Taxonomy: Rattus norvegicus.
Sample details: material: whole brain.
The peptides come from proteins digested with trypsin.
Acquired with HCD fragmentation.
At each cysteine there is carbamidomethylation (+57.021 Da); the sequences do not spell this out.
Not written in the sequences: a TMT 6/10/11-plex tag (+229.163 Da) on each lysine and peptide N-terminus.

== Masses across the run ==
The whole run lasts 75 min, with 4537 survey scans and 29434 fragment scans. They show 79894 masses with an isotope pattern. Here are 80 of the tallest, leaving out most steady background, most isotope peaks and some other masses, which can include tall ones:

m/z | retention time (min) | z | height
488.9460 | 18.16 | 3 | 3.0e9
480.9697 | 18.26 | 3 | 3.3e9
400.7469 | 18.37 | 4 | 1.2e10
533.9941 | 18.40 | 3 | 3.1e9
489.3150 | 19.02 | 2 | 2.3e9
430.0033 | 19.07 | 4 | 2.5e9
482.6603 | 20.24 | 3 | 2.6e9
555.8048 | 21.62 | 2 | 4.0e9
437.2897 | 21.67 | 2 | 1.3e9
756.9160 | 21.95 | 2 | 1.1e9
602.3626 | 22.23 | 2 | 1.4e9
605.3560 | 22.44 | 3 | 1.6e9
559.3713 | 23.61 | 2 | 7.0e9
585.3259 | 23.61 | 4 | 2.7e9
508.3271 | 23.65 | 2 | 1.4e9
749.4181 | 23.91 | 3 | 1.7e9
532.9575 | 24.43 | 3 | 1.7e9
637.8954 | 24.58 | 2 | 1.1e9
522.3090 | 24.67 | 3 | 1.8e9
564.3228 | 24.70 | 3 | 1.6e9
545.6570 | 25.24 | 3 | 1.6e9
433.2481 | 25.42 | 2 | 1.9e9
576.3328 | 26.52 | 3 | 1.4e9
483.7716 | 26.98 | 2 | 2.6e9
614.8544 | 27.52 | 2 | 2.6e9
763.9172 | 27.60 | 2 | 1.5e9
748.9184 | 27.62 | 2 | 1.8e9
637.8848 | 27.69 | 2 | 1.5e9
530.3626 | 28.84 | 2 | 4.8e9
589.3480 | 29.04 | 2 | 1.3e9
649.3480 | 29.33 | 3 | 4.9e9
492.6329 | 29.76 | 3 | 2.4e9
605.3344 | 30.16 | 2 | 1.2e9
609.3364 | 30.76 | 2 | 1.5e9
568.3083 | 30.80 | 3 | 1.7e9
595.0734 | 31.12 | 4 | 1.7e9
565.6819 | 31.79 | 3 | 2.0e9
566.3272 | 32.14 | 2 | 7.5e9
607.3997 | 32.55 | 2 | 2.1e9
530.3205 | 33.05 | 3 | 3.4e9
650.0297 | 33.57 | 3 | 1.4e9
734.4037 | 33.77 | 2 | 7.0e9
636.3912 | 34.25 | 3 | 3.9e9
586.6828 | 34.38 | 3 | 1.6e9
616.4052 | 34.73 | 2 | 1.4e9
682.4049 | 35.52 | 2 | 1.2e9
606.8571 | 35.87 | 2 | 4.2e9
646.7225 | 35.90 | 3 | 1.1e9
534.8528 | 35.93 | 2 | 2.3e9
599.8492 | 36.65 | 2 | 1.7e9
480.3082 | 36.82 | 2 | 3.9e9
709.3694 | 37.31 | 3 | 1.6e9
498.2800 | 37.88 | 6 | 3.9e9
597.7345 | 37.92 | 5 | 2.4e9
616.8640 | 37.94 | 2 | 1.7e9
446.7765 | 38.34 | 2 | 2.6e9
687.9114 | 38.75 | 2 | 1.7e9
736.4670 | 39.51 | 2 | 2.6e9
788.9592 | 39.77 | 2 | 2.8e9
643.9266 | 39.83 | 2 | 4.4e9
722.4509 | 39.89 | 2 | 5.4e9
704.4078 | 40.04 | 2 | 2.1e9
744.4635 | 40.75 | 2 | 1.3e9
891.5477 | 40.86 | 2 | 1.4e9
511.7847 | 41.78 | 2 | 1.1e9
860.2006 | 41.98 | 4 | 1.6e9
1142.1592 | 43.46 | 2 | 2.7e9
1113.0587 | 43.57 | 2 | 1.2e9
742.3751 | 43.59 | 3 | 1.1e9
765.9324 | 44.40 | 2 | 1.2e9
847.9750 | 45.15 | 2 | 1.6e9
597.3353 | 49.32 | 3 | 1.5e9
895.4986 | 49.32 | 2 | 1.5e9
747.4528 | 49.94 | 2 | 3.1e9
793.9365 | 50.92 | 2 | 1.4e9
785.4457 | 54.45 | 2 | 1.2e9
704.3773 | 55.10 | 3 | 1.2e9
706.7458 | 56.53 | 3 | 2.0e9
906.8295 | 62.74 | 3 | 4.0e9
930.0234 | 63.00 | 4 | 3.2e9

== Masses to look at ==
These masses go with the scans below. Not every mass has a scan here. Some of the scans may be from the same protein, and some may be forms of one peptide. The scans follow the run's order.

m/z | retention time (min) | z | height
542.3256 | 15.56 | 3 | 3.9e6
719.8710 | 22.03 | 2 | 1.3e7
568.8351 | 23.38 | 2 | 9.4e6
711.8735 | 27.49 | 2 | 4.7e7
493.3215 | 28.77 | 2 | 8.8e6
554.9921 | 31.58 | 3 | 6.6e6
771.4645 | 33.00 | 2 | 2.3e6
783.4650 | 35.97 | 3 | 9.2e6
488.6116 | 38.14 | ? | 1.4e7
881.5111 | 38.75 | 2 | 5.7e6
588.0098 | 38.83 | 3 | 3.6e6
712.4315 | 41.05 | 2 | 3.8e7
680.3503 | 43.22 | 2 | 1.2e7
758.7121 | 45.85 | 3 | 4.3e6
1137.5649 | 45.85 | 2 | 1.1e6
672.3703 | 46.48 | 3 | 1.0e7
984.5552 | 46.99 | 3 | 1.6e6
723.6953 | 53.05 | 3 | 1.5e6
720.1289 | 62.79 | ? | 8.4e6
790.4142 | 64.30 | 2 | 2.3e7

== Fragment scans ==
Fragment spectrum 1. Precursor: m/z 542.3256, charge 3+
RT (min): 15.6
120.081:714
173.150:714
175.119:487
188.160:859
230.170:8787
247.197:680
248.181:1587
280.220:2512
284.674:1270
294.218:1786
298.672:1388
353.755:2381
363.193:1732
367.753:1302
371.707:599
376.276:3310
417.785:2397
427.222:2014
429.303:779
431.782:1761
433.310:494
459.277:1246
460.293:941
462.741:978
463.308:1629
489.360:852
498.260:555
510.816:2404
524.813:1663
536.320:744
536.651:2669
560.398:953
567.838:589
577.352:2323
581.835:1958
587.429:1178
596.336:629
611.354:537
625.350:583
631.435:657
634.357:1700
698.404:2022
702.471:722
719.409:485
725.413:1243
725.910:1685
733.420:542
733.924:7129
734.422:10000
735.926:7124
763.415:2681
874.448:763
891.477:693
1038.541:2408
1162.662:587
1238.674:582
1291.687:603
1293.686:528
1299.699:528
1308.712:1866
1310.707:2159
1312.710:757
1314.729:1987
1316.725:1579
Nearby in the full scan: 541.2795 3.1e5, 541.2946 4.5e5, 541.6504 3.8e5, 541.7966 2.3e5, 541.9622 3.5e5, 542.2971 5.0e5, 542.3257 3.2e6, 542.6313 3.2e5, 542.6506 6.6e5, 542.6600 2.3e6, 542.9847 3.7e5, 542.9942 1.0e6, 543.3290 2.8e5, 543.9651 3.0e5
What each peak is: cleaved tag (230.170), y1 (376.276), y5 (763.415), parent-17(3+) (536.651), y7 (1038.541), y3 (577.352), b6(2+) (581.835), b1(2+) (294.218), b3(2+) (431.782), b5(2+) (524.813), y2 (463.308), b2(2+) (367.753), b1 (587.429), b4(2+) (460.293), y6-17 (874.448), parent-18(3+) (536.320), imm. F (120.081), y6 (891.477), b6 (1162.662), b7(2+) (625.350)
Candidate sequences: {"KFQGENSK": "near certain, 99%"}

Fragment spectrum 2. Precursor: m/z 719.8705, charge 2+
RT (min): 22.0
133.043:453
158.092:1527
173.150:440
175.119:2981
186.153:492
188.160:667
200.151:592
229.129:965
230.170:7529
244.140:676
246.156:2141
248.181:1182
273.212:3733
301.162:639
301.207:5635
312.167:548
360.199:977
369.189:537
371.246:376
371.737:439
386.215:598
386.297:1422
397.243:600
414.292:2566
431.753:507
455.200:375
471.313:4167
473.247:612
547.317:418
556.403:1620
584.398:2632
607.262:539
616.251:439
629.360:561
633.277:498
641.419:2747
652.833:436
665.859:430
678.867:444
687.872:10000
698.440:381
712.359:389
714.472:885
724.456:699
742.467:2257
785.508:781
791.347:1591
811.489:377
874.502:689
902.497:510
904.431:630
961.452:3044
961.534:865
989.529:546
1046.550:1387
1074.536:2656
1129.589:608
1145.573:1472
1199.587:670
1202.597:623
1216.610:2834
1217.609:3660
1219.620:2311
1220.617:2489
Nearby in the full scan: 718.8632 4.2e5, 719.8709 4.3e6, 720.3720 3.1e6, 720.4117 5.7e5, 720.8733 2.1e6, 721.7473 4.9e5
What each peak is: parent-64(2+) (687.872), cleaved tag (230.170), b1 (301.207), b3 (471.313), a1 (273.212), y10-64 (961.452), y1 (175.119), b5 (641.419), y11-64 (1074.536), b4 (584.398), b2 (414.292), b6 (742.467), y2 (246.156), a4 (556.403), y8-64 (791.347), y1-17 (158.092), a2 (386.297), b9 (1046.550), y2-17 (229.129), a6 (714.472), a8 (961.534), b6-18 (724.456), a7 (874.502), y9-64 (904.431), y5-64 (473.247), b10-64 (1129.589), y4-64 (386.215), b8 (989.529), b7 (902.497), y6-64 (633.277), imm. C(cam) (133.043)
Candidate sequences: {"ALGLGTCSGM(ox)AR": "near certain, 99%"}

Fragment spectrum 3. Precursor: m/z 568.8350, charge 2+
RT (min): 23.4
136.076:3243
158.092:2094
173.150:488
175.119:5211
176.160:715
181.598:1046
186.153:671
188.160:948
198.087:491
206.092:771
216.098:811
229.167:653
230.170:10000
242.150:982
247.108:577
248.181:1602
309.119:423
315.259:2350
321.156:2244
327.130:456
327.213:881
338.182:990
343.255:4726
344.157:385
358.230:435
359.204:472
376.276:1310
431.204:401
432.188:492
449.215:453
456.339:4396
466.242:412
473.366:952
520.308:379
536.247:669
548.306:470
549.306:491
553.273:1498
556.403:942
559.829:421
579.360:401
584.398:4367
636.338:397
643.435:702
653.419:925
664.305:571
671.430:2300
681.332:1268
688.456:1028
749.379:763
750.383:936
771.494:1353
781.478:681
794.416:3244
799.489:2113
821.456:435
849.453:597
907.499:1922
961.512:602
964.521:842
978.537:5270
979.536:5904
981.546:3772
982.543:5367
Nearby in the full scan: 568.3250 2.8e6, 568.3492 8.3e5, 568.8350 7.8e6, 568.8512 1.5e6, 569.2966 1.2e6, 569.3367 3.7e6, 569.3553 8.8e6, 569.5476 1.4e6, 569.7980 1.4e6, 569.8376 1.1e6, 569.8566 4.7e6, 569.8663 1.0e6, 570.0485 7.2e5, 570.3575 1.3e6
What each peak is: cleaved tag (230.170), y1 (175.119), b1 (343.255), b2 (456.339), b3 (584.398), y6 (794.416), imm. Y (136.076), a1 (315.259), b4 (671.430), y2-17 (321.156), b5 (799.489), y1-17 (158.092), y4 (553.273), a5 (771.494), y5 (681.332), y2 (338.182), internal LQ (242.150), a3 (556.403), b4-18 (653.419), internal QS (216.098), a4 (643.435), b5-18 (781.478), y4-17 (536.247), y5-17 (664.305), internal QS-18 (198.087), y3-17 (449.215), parent-18(2+) (559.829), y3 (466.242), internal QSQ (344.157)
Candidate sequences: {"LLQSQYR": "near certain, 99%"}

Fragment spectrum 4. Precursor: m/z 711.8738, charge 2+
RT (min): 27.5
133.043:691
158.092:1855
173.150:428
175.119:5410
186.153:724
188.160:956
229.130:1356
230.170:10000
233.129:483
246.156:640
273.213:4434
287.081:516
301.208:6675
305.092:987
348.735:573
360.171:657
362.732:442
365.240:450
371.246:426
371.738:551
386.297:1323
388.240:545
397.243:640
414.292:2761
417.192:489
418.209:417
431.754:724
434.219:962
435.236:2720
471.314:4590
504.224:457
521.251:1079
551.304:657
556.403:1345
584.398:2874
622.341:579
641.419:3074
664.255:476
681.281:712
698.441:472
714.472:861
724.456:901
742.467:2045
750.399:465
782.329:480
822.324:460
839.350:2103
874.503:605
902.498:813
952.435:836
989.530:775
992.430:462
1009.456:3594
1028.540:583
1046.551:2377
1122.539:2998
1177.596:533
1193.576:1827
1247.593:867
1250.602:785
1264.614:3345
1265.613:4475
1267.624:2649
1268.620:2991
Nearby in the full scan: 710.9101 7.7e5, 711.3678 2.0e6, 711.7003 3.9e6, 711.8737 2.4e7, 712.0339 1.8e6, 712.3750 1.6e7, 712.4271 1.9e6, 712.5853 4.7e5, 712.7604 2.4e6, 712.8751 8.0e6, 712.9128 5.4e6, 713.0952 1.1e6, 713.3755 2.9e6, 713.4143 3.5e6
Relative to scan 2, the neutral mass is about 15.99 Da lighter. Recurring here: that scan's b4, b5, b6, b7, b8, b9, y1 and y2.
What each peak is: cleaved tag (230.170), b1 (301.208), y1 (175.119), b3 (471.314), a1 (273.213), y10 (1009.456), b5 (641.419), y11 (1122.539), b4 (584.398), b2 (414.292), b9 (1046.551), y8 (839.350), b6 (742.467), y1-17 (158.092), y2-17 (229.130), a4 (556.403), a2 (386.297), y5 (521.251), internal CSG (305.092), y4 (434.219), b6-18 (724.456), a6 (714.472), y9 (952.435), b7 (902.498), b8 (989.530), y6 (681.281), imm. C(cam) (133.043), y3-17 (360.171), y2 (246.156), a7 (874.503), b9-18 (1028.540), b10 (1177.596), internal CSG-18 (287.081), y4-17 (417.192), y7 (782.329), y6-17 (664.255), y10-17 (992.430), y8-17 (822.324), y5-17 (504.224)
Candidate sequences: {"ALGLGTCSGMAR": "near certain, 99%"}

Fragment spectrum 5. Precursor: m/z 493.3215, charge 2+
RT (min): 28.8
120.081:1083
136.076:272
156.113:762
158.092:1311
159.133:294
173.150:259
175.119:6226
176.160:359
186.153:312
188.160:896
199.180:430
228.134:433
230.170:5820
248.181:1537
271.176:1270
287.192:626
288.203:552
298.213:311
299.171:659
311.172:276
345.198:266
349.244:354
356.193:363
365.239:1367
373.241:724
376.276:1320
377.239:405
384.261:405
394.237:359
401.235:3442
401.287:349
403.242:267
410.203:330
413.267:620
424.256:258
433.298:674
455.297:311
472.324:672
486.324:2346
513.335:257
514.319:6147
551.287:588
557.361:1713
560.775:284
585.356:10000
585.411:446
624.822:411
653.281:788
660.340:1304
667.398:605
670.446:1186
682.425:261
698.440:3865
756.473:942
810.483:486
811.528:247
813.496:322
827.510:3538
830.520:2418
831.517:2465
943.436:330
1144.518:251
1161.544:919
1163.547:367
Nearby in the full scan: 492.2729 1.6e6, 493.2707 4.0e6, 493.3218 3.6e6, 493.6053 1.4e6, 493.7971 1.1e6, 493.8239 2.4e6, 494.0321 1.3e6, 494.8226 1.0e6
What each peak is: b4 (585.356), y1 (175.119), b3 (514.319), cleaved tag (230.170), b5 (698.440), b2 (401.235), a3 (486.324), a4 (557.361), y1-17 (158.092), y2-17 (271.176), a5 (670.446), a2 (373.241), y4 (472.324), internal NLA (299.171), b1 (287.192), y2 (288.203), y5 (585.411), internal NL (228.134), y3-17 (384.261), y3 (401.287), internal LAL (298.213), y4-17 (455.297), y6-17 (682.425), b6 (811.528)
Candidate sequences: {"GNLALLR": "toss-up, 50%", "GNLAIIR": "toss-up, 50%"}
Mass alone cannot separate the I and L versions.

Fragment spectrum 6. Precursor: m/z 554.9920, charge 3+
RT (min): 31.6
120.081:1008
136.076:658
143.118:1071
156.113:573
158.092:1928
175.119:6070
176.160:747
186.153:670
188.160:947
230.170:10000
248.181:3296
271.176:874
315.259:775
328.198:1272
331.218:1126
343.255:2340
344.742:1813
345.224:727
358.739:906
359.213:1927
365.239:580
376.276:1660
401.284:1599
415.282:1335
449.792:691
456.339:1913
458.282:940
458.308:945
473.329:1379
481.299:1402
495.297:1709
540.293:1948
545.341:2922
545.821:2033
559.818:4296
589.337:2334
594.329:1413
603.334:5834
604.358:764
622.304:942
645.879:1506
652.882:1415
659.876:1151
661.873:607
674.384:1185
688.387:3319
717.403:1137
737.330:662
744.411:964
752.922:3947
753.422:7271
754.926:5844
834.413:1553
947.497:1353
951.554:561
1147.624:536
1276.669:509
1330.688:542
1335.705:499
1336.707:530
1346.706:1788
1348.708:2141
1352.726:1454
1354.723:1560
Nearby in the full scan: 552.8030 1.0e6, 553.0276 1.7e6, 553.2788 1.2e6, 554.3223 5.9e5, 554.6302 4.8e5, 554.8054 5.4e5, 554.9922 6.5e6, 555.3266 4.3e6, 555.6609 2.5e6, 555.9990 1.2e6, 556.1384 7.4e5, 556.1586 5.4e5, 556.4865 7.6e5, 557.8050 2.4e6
What each peak is: cleaved tag (230.170), y1 (175.119), b6(2+) (603.334), b5(2+) (559.818), b8(2+) (688.387), y5 (545.341), y1-17 (158.092), b1 (359.213), b4(2+) (495.297), y7 (834.413), y9(2+) (652.882), b6-18(2+) (594.329), y8 (947.497), b3(2+) (415.282), y3-17 (328.198), y6 (674.384), b7(2+) (659.876), a1 (331.218), y4 (458.308), b2(2+) (358.739), y2-17 (271.176), y3 (345.224)
Candidate sequences: {"EKLCESLGLR": "near certain, 99%"}

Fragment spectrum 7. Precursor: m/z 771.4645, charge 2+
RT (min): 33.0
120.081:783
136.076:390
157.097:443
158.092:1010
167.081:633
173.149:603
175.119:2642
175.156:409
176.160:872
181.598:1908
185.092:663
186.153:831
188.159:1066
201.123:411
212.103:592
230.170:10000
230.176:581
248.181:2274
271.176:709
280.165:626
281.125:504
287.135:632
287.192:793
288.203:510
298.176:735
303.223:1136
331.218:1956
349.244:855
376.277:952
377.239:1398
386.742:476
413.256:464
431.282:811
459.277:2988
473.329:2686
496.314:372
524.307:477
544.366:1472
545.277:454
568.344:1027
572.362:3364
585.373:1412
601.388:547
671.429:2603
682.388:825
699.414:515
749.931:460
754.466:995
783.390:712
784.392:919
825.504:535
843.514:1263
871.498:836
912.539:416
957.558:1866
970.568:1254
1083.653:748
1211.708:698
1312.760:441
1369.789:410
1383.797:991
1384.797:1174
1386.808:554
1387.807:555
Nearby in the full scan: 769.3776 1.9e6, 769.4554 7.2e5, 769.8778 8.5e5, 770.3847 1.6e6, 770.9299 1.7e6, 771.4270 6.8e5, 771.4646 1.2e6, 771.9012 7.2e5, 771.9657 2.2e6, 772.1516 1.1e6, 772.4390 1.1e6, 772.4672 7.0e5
What each peak is: cleaved tag (230.170), b3 (572.362), b2 (459.277), y1 (175.119), b4 (671.429), b1 (331.218), b7 (957.558), a3 (544.366), y5 (585.373), b6 (843.514), y9 (970.568), a1 (303.223), y5-17 (568.344), y1-17 (158.092), b5-18 (754.466), y8 (871.498), y6-17 (682.388), a2 (431.282), y10 (1083.653), internal PSI (298.176), y2-17 (271.176), y11 (1211.708), internal PS (185.092), internal PS-18 (167.081), internal TAN (287.135), internal PSI-18 (280.165), internal NP (212.103), b6-18 (825.504), y6 (699.414), y2 (288.203), internal PS-28 (157.097), internal VT (201.123)
Candidate sequences: {"TQLVTANPSIIR": "near certain, 99%"}

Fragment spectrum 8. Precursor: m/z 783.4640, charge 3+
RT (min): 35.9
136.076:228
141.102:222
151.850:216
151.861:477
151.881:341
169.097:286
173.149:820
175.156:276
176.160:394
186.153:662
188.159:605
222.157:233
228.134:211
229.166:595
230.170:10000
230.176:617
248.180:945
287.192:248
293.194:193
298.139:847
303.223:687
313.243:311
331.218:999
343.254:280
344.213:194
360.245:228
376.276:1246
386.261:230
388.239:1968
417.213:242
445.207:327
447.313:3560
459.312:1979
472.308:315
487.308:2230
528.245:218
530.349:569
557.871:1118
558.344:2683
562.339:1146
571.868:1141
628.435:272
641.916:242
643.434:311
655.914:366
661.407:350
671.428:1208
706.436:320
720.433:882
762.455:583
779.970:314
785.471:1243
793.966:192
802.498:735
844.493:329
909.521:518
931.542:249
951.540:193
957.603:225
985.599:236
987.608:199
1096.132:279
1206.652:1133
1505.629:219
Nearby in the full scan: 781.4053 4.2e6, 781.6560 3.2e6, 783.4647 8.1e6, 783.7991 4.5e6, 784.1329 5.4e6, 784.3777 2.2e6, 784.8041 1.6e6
What each peak is: cleaved tag (230.170), y2 (447.313), b4 (558.344), b3 (487.308), a3 (459.312), b2 (388.239), y1 (376.276), b6 (785.471), b5 (671.428), y3 (562.339), b7(2+) (571.868), y9 (1206.652), b1 (331.218), b10(2+) (720.433), internal PAE (298.139), a1 (303.223), y5 (762.455), a4 (530.349), y6 (909.521), b9(2+) (655.914), y4 (661.407), b12(2+) (844.493), internal PAEF (445.207), internal NK (472.308), a5 (643.434), internal PA (169.097), y13(2+) (931.542), a2 (360.245), internal PA-28 (141.102), internal IN (228.134), b14(2+) (951.540), b11(2+) (793.966)
Candidate sequences: {"TGVAINKPAEFTVDAK": "near certain, 99%"}

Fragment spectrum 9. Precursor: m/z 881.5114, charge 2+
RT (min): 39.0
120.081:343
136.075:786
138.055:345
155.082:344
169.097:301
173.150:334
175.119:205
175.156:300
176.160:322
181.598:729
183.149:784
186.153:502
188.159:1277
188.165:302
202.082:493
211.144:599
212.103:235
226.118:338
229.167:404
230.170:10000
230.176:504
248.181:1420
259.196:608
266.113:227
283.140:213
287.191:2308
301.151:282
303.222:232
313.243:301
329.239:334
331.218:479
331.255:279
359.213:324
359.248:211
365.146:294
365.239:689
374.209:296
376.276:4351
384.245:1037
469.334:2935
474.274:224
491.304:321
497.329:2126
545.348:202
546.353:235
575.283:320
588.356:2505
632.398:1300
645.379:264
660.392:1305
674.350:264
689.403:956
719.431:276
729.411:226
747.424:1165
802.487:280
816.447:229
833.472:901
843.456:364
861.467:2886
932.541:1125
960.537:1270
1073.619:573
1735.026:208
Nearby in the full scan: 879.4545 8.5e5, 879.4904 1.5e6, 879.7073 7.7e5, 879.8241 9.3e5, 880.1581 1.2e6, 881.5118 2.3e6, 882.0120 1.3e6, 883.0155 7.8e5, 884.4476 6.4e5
What each peak is: cleaved tag (230.170), y1 (376.276), a3 (469.334), b6 (861.467), y3 (588.356), b1 (287.191), b3 (497.329), b4 (660.392), a4 (632.398), b7 (960.537), b5 (747.424), a7 (932.541), b2 (384.245), y4 (689.403), a6 (833.472), imm. Y (136.075), internal PL-28 (183.149), a1 (259.196), internal PL (211.144), b8 (1073.619), internal SN (202.082), b6-18 (843.456), y2 (491.304), internal PLYSN (575.283), internal PLY (374.209), internal YSN (365.146), internal SNV (301.151), y5 (802.487), a5 (719.431), internal PLYSNV (674.350), b5-18 (729.411), y2-17 (474.274), internal SNV-18 (283.140), y1-17 (359.248)
Candidate sequences: {"GPLYSNVLTPDK": "near certain, 99%"}

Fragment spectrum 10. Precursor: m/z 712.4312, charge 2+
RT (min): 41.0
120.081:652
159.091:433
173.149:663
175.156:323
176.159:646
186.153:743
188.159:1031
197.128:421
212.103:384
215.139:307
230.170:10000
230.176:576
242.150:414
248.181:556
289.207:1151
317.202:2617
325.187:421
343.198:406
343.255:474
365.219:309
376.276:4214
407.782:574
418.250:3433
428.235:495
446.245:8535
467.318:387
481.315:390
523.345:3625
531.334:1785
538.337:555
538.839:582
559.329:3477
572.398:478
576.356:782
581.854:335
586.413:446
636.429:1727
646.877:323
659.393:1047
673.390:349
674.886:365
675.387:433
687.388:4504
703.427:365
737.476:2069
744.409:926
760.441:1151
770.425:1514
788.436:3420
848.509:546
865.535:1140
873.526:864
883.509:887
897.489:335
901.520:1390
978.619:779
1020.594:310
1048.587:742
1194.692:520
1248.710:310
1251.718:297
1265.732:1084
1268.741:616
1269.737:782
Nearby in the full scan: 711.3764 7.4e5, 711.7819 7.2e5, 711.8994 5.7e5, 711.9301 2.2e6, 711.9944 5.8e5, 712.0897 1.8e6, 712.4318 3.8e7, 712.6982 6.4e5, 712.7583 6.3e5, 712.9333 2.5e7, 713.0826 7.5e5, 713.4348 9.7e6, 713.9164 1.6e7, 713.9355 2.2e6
What each peak is: cleaved tag (230.170), b2 (446.245), b4 (687.388), y1 (376.276), y2 (523.345), b3 (559.329), a2 (418.250), b5 (788.436), b1 (317.202), y4 (737.476), a3 (531.334), y3 (636.429), b5-18 (770.425), b6 (901.520), a1 (289.207), a5 (760.441), y5 (865.535), a4 (659.393), b6-18 (883.509), a6 (873.526), y6 (978.619), b7 (1048.587), imm. F (120.081), y5-17 (848.509), b2-18 (428.235), internal TL-18 (197.128), internal IQT-18 (325.187), internal IQ (242.150), internal IQT (343.198), parent-18(2+) (703.427), a7 (1020.594), internal TL (215.139)
Candidate sequences: {"SEIQTLFK": "near certain, 99%"}

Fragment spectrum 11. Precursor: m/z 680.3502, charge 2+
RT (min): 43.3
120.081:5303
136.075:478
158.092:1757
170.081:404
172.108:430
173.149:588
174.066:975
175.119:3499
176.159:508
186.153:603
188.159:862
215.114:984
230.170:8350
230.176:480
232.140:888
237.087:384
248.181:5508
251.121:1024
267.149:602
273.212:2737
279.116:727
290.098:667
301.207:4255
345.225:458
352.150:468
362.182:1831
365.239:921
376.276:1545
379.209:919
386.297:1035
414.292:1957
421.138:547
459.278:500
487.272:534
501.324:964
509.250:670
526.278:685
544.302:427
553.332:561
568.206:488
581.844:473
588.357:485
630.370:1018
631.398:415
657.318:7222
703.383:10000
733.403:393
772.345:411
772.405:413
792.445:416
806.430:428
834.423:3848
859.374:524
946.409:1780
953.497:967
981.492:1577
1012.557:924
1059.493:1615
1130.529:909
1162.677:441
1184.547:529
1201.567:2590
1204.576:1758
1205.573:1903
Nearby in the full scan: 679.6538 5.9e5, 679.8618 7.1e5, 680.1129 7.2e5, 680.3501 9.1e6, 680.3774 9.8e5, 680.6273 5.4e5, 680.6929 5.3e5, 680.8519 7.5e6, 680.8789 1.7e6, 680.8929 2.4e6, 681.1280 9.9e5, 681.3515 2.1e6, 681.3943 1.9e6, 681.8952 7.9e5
What each peak is: b5 (703.383), cleaved tag (230.170), y5 (657.318), imm. F (120.081), b1 (301.207), b6 (834.423), y1 (175.119), a1 (273.212), b2 (414.292), y3-17 (362.182), y8 (946.409), y1-17 (158.092), y9 (1059.493), b7 (981.492), a2 (386.297), internal MF-28 (251.121), y2-17 (215.114), a7 (953.497), b3 (501.324), y3 (379.209), y2 (232.140), internal MF (279.116), y4 (526.278), y4-17 (509.250), internal SSD (290.098), internal SSDM (421.138), y7 (859.374), b4 (588.357), a6 (806.430), y6 (772.345)
Candidate sequences: {"AISSDMFFGR": "near certain, 99%"}

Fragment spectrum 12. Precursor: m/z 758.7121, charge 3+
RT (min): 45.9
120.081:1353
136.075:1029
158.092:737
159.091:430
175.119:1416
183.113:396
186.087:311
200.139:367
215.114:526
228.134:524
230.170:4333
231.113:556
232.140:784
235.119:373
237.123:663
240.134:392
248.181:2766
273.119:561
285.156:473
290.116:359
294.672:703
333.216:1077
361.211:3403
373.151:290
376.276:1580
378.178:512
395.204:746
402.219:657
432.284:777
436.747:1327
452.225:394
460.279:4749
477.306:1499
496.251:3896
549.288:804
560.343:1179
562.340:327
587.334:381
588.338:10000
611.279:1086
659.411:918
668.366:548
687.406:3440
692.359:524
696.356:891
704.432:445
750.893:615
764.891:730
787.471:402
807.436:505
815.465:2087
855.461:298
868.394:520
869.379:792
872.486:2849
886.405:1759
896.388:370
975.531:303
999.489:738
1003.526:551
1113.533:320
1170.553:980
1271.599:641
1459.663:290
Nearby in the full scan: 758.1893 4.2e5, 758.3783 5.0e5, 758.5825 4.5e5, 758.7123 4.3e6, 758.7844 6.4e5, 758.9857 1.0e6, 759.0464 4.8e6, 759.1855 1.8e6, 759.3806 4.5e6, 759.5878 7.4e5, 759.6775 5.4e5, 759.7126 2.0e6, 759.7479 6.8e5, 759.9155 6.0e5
What each peak is: b3 (588.338), b2 (460.279), cleaved tag (230.170), y4 (496.251), b4 (687.406), b1 (361.211), b6 (872.486), b5 (815.465), y7 (886.405), y1 (175.119), imm. F (120.081), a3 (560.343), y5 (611.279), a1 (333.216), imm. Y (136.075), y10 (1170.553), a4 (659.411), y7-17 (869.379), y2 (232.140), a2 (432.284), y3 (395.204), y8 (999.489), y1-17 (158.092), y11 (1271.599), internal TGN (273.119), b7 (1003.526), y2-17 (215.114), internal VQ (228.134), y7-18 (868.394), y3-17 (378.178), internal VQG (285.156), a5 (787.471), internal VQ-28 (200.139), internal GMT (290.116), y9 (1113.533), internal QG (186.087), a7 (975.531), b6-17 (855.461), y13 (1459.663)
Candidate sequences: {"MVQVQGMTGNIQFDTYGR": "near certain, 99%"}

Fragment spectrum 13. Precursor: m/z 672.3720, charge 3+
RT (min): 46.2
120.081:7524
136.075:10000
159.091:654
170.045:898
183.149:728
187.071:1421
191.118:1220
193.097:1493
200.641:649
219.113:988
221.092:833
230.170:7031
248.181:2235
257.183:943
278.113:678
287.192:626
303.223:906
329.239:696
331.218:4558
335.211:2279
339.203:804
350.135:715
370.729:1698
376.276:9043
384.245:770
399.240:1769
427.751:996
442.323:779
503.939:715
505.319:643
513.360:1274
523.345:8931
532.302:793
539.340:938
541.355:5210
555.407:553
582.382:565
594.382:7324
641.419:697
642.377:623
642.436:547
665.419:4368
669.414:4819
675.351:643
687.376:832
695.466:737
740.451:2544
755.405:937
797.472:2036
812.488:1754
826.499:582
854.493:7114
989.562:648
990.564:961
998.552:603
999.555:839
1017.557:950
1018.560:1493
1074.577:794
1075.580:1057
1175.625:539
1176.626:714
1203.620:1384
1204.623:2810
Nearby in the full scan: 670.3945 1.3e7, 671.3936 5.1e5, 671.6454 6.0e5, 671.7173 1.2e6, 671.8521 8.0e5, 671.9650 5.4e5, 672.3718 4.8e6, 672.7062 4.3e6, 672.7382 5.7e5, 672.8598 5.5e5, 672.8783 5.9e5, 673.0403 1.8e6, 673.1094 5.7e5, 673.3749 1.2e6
What each peak is: imm. Y (136.075), y1 (376.276), y2 (523.345), imm. F (120.081), y3 (594.382), b7 (854.493), cleaved tag (230.170), b3 (541.355), b4 (669.414), b1 (331.218), y4 (665.419), b5 (740.451), b6 (797.472), y5 (812.488), internal GY-28 (193.097), internal GE (187.071), b10 (1203.620), a3 (513.360), internal FA-28 (191.118), b9 M+1 (1075.580), internal FA (219.113), b8 (1017.557), a1 (303.223), b8-18 (999.555), internal GY (221.092), internal PIQ (339.203), b9 (1074.577), internal YGE (350.135), a10 M+1 (1176.626), a4 (641.419), internal GGY (278.113), a8 (989.562), y7 (998.552), a7 (826.499), a10 (1175.625)
Candidate sequences: {"TPIQAGGYGEFAAFK": "near certain, 99%"}

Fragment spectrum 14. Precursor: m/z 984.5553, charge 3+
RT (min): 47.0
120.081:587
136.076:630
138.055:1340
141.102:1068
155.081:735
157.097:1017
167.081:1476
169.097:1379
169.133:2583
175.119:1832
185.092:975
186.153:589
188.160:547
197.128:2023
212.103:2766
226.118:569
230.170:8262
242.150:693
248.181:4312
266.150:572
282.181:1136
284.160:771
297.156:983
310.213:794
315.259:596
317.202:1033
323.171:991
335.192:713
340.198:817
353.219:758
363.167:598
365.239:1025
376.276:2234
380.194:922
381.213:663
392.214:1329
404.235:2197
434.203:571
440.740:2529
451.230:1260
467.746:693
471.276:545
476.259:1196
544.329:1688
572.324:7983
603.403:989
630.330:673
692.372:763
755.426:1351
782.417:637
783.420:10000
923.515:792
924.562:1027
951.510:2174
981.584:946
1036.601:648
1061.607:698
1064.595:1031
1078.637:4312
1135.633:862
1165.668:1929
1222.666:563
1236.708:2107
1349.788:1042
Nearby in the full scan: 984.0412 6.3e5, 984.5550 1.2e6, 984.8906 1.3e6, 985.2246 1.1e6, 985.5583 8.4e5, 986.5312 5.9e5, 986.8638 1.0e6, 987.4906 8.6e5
What each peak is: b6 (783.420), cleaved tag (230.170), b4 (572.324), y10 (1078.637), internal PN (212.103), internal PV-28 (169.133), b2 (404.235), b8 (951.510), y12 (1236.708), internal PV (197.128), y11 (1165.668), y1 (175.119), a4 (544.329), internal SP-18 (167.081), internal PA (169.097), a6 (755.426), internal PGPAQ (451.230), internal PAL (282.181), internal PA-28 (141.102), y13 (1349.788), b1 (317.202), b9 (1064.595), y8 (924.562), internal SP-28 (157.097), internal PGPA (323.171), internal PAQ (297.156), internal SP (185.092), y9 (981.584), internal PAPN (380.194), b10 (1135.633), internal PVL (310.213), a8 (923.515), internal SPV (284.160), internal PALA (353.219), internal PG (155.081), y10-17 (1061.607), internal QL (242.150), internal PSPV (381.213), y21(2+) (1036.601), internal PAP (266.150), internal GPA (226.118), b11 (1222.666)
Candidate sequences: {"SSPAPNPALASPSPVLASPGPAQLQLVR": "near certain, 99%"}

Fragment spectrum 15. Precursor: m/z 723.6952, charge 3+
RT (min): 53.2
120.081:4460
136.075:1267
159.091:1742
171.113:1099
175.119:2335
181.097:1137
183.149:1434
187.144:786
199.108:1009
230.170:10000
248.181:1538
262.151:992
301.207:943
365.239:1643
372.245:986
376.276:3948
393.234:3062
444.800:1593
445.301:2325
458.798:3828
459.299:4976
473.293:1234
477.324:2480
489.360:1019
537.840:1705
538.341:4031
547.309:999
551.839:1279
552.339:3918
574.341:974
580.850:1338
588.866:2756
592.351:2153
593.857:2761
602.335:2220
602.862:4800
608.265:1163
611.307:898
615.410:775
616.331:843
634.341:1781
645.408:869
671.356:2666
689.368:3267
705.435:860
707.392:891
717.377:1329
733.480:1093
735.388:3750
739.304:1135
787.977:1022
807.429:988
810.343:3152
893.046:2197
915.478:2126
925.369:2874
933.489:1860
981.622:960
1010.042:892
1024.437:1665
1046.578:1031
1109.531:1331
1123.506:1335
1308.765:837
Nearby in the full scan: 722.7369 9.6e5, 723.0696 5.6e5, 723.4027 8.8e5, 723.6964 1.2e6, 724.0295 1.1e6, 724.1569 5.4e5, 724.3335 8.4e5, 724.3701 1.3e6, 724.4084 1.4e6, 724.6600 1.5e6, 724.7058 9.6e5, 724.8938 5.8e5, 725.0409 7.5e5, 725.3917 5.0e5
What each peak is: cleaved tag (230.170), b5 (735.388), y6 (810.343), b1 (393.234), y7 (925.369), y1 (175.119), b7-18 (915.478), b7 (933.489), b4 (634.341), y8 (1024.437), a1 (365.239), y9 (1123.506), b5-18 (717.377), imm. Y (136.075), y4 (608.265), y5 (739.304), b8 (1046.578), b3 (547.309), a5 (707.392), b4-18 (616.331)
Candidate sequences: {"YPGSTPTIVVDAMCCLR": "near certain, 99%"}

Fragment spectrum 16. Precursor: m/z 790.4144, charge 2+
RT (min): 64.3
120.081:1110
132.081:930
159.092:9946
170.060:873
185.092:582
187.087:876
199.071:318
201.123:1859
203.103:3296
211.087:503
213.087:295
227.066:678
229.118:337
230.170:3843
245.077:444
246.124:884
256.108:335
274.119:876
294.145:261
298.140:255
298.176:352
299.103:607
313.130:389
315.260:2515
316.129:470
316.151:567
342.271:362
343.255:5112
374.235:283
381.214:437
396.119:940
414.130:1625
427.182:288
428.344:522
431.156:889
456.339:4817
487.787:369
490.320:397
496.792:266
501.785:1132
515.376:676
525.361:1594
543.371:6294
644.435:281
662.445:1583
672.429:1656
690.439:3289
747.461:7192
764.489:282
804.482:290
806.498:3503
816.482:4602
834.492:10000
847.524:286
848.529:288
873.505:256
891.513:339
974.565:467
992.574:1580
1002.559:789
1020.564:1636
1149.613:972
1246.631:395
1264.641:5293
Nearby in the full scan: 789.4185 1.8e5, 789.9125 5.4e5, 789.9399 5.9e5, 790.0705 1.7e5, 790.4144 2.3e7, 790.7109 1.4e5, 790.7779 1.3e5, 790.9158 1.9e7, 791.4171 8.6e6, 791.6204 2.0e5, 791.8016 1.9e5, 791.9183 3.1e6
What each peak is: b6 (834.492), imm. W (159.092), b5 (747.461), b3 (543.371), b9 (1264.641), b1 (343.255), b2 (456.339), b6-18 (816.482), cleaved tag (230.170), a6 (806.498), y2 (203.103), b4 (690.439), a1 (315.260), internal LS (201.123), b4-18 (672.429), b7 (1020.564), b3-18 (525.361), a4 (662.445), a7 (992.574), imm. F (120.081), b8 (1149.613), internal WED (431.156), internal SW-28 (246.124), internal SW (274.119), b7-18 (1002.559), internal ED-18 (227.066), a3 (515.376), y2-18 (185.092), internal DLS (316.151), a2 (428.344), internal WE (316.129), internal ED (245.077), b9-18 (1246.631), y3-18 (298.176), internal DL (229.118), internal SW-18 (256.108), internal DLS-18 (298.140)
Candidate sequences: {"ILSFGSWEDLSP": "near certain, 99%"}

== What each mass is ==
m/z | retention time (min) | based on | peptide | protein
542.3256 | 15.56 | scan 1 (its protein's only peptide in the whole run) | KFQGENSK | Ccdc124 (rests on one peptide)
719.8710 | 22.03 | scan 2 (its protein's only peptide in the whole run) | ALGLGTCSGM(ox)AR | Svop (rests on one peptide)
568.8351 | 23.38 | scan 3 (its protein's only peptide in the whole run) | LLQSQYR | Arhgef7 (rests on one peptide)
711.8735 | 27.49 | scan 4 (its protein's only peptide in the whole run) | ALGLGTCSGMAR | Svop (rests on one peptide)
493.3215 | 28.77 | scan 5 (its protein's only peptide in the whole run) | GNLALLR (I or L uncertain) | Erich6 (rests on one peptide)
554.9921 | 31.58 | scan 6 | EKLCESLGLR | Fam120b
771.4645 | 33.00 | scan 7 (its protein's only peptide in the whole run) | TQLVTANPSIIR | St8sia1 (rests on one peptide)
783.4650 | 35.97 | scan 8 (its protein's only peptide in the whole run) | TGVAINKPAEFTVDAK | Flna (rests on one peptide)
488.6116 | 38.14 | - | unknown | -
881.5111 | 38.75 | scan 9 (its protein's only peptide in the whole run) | GPLYSNVLTPDK | C2cd4c (rests on one peptide)
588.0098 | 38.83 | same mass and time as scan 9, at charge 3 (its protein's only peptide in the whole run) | GPLYSNVLTPDK | C2cd4c (rests on one peptide)
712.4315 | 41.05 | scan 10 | SEIQTLFK | Arfgap2
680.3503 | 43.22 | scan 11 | AISSDMFFGR | Arfgap2
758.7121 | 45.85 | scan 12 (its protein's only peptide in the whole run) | MVQVQGMTGNIQFDTYGR | Gria3 (rests on one peptide)
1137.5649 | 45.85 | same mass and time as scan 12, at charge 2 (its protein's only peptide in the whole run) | MVQVQGMTGNIQFDTYGR | Gria3 (rests on one peptide)
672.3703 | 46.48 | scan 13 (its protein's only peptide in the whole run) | TPIQAGGYGEFAAFK | Braf (rests on one peptide)
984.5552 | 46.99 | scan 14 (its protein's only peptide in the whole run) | SSPAPNPALASPSPVLASPGPAQLQLVR | Kank3 (rests on one peptide)
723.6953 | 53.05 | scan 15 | YPGSTPTIVVDAMCCLR | Fam120b
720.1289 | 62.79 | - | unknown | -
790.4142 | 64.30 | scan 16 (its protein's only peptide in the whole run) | ILSFGSWEDLSP | Fbxo6 (rests on one peptide)

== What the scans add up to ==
- Scans 6 and 15: 2 peptides of Constitutive coactivator of peroxisome proliferator-activated receptor gamma (Fam120b, A0A0G2K8J8). These scans cover residues 34-50 and 209-218 of its 789 residues.
- Scans 10 and 11: 2 peptides of ADP-ribosylation factor GTPase-activating protein 2 (Arfgap2, Q3MID3). These scans cover residues 8-15 and 429-438 of its 520 residues.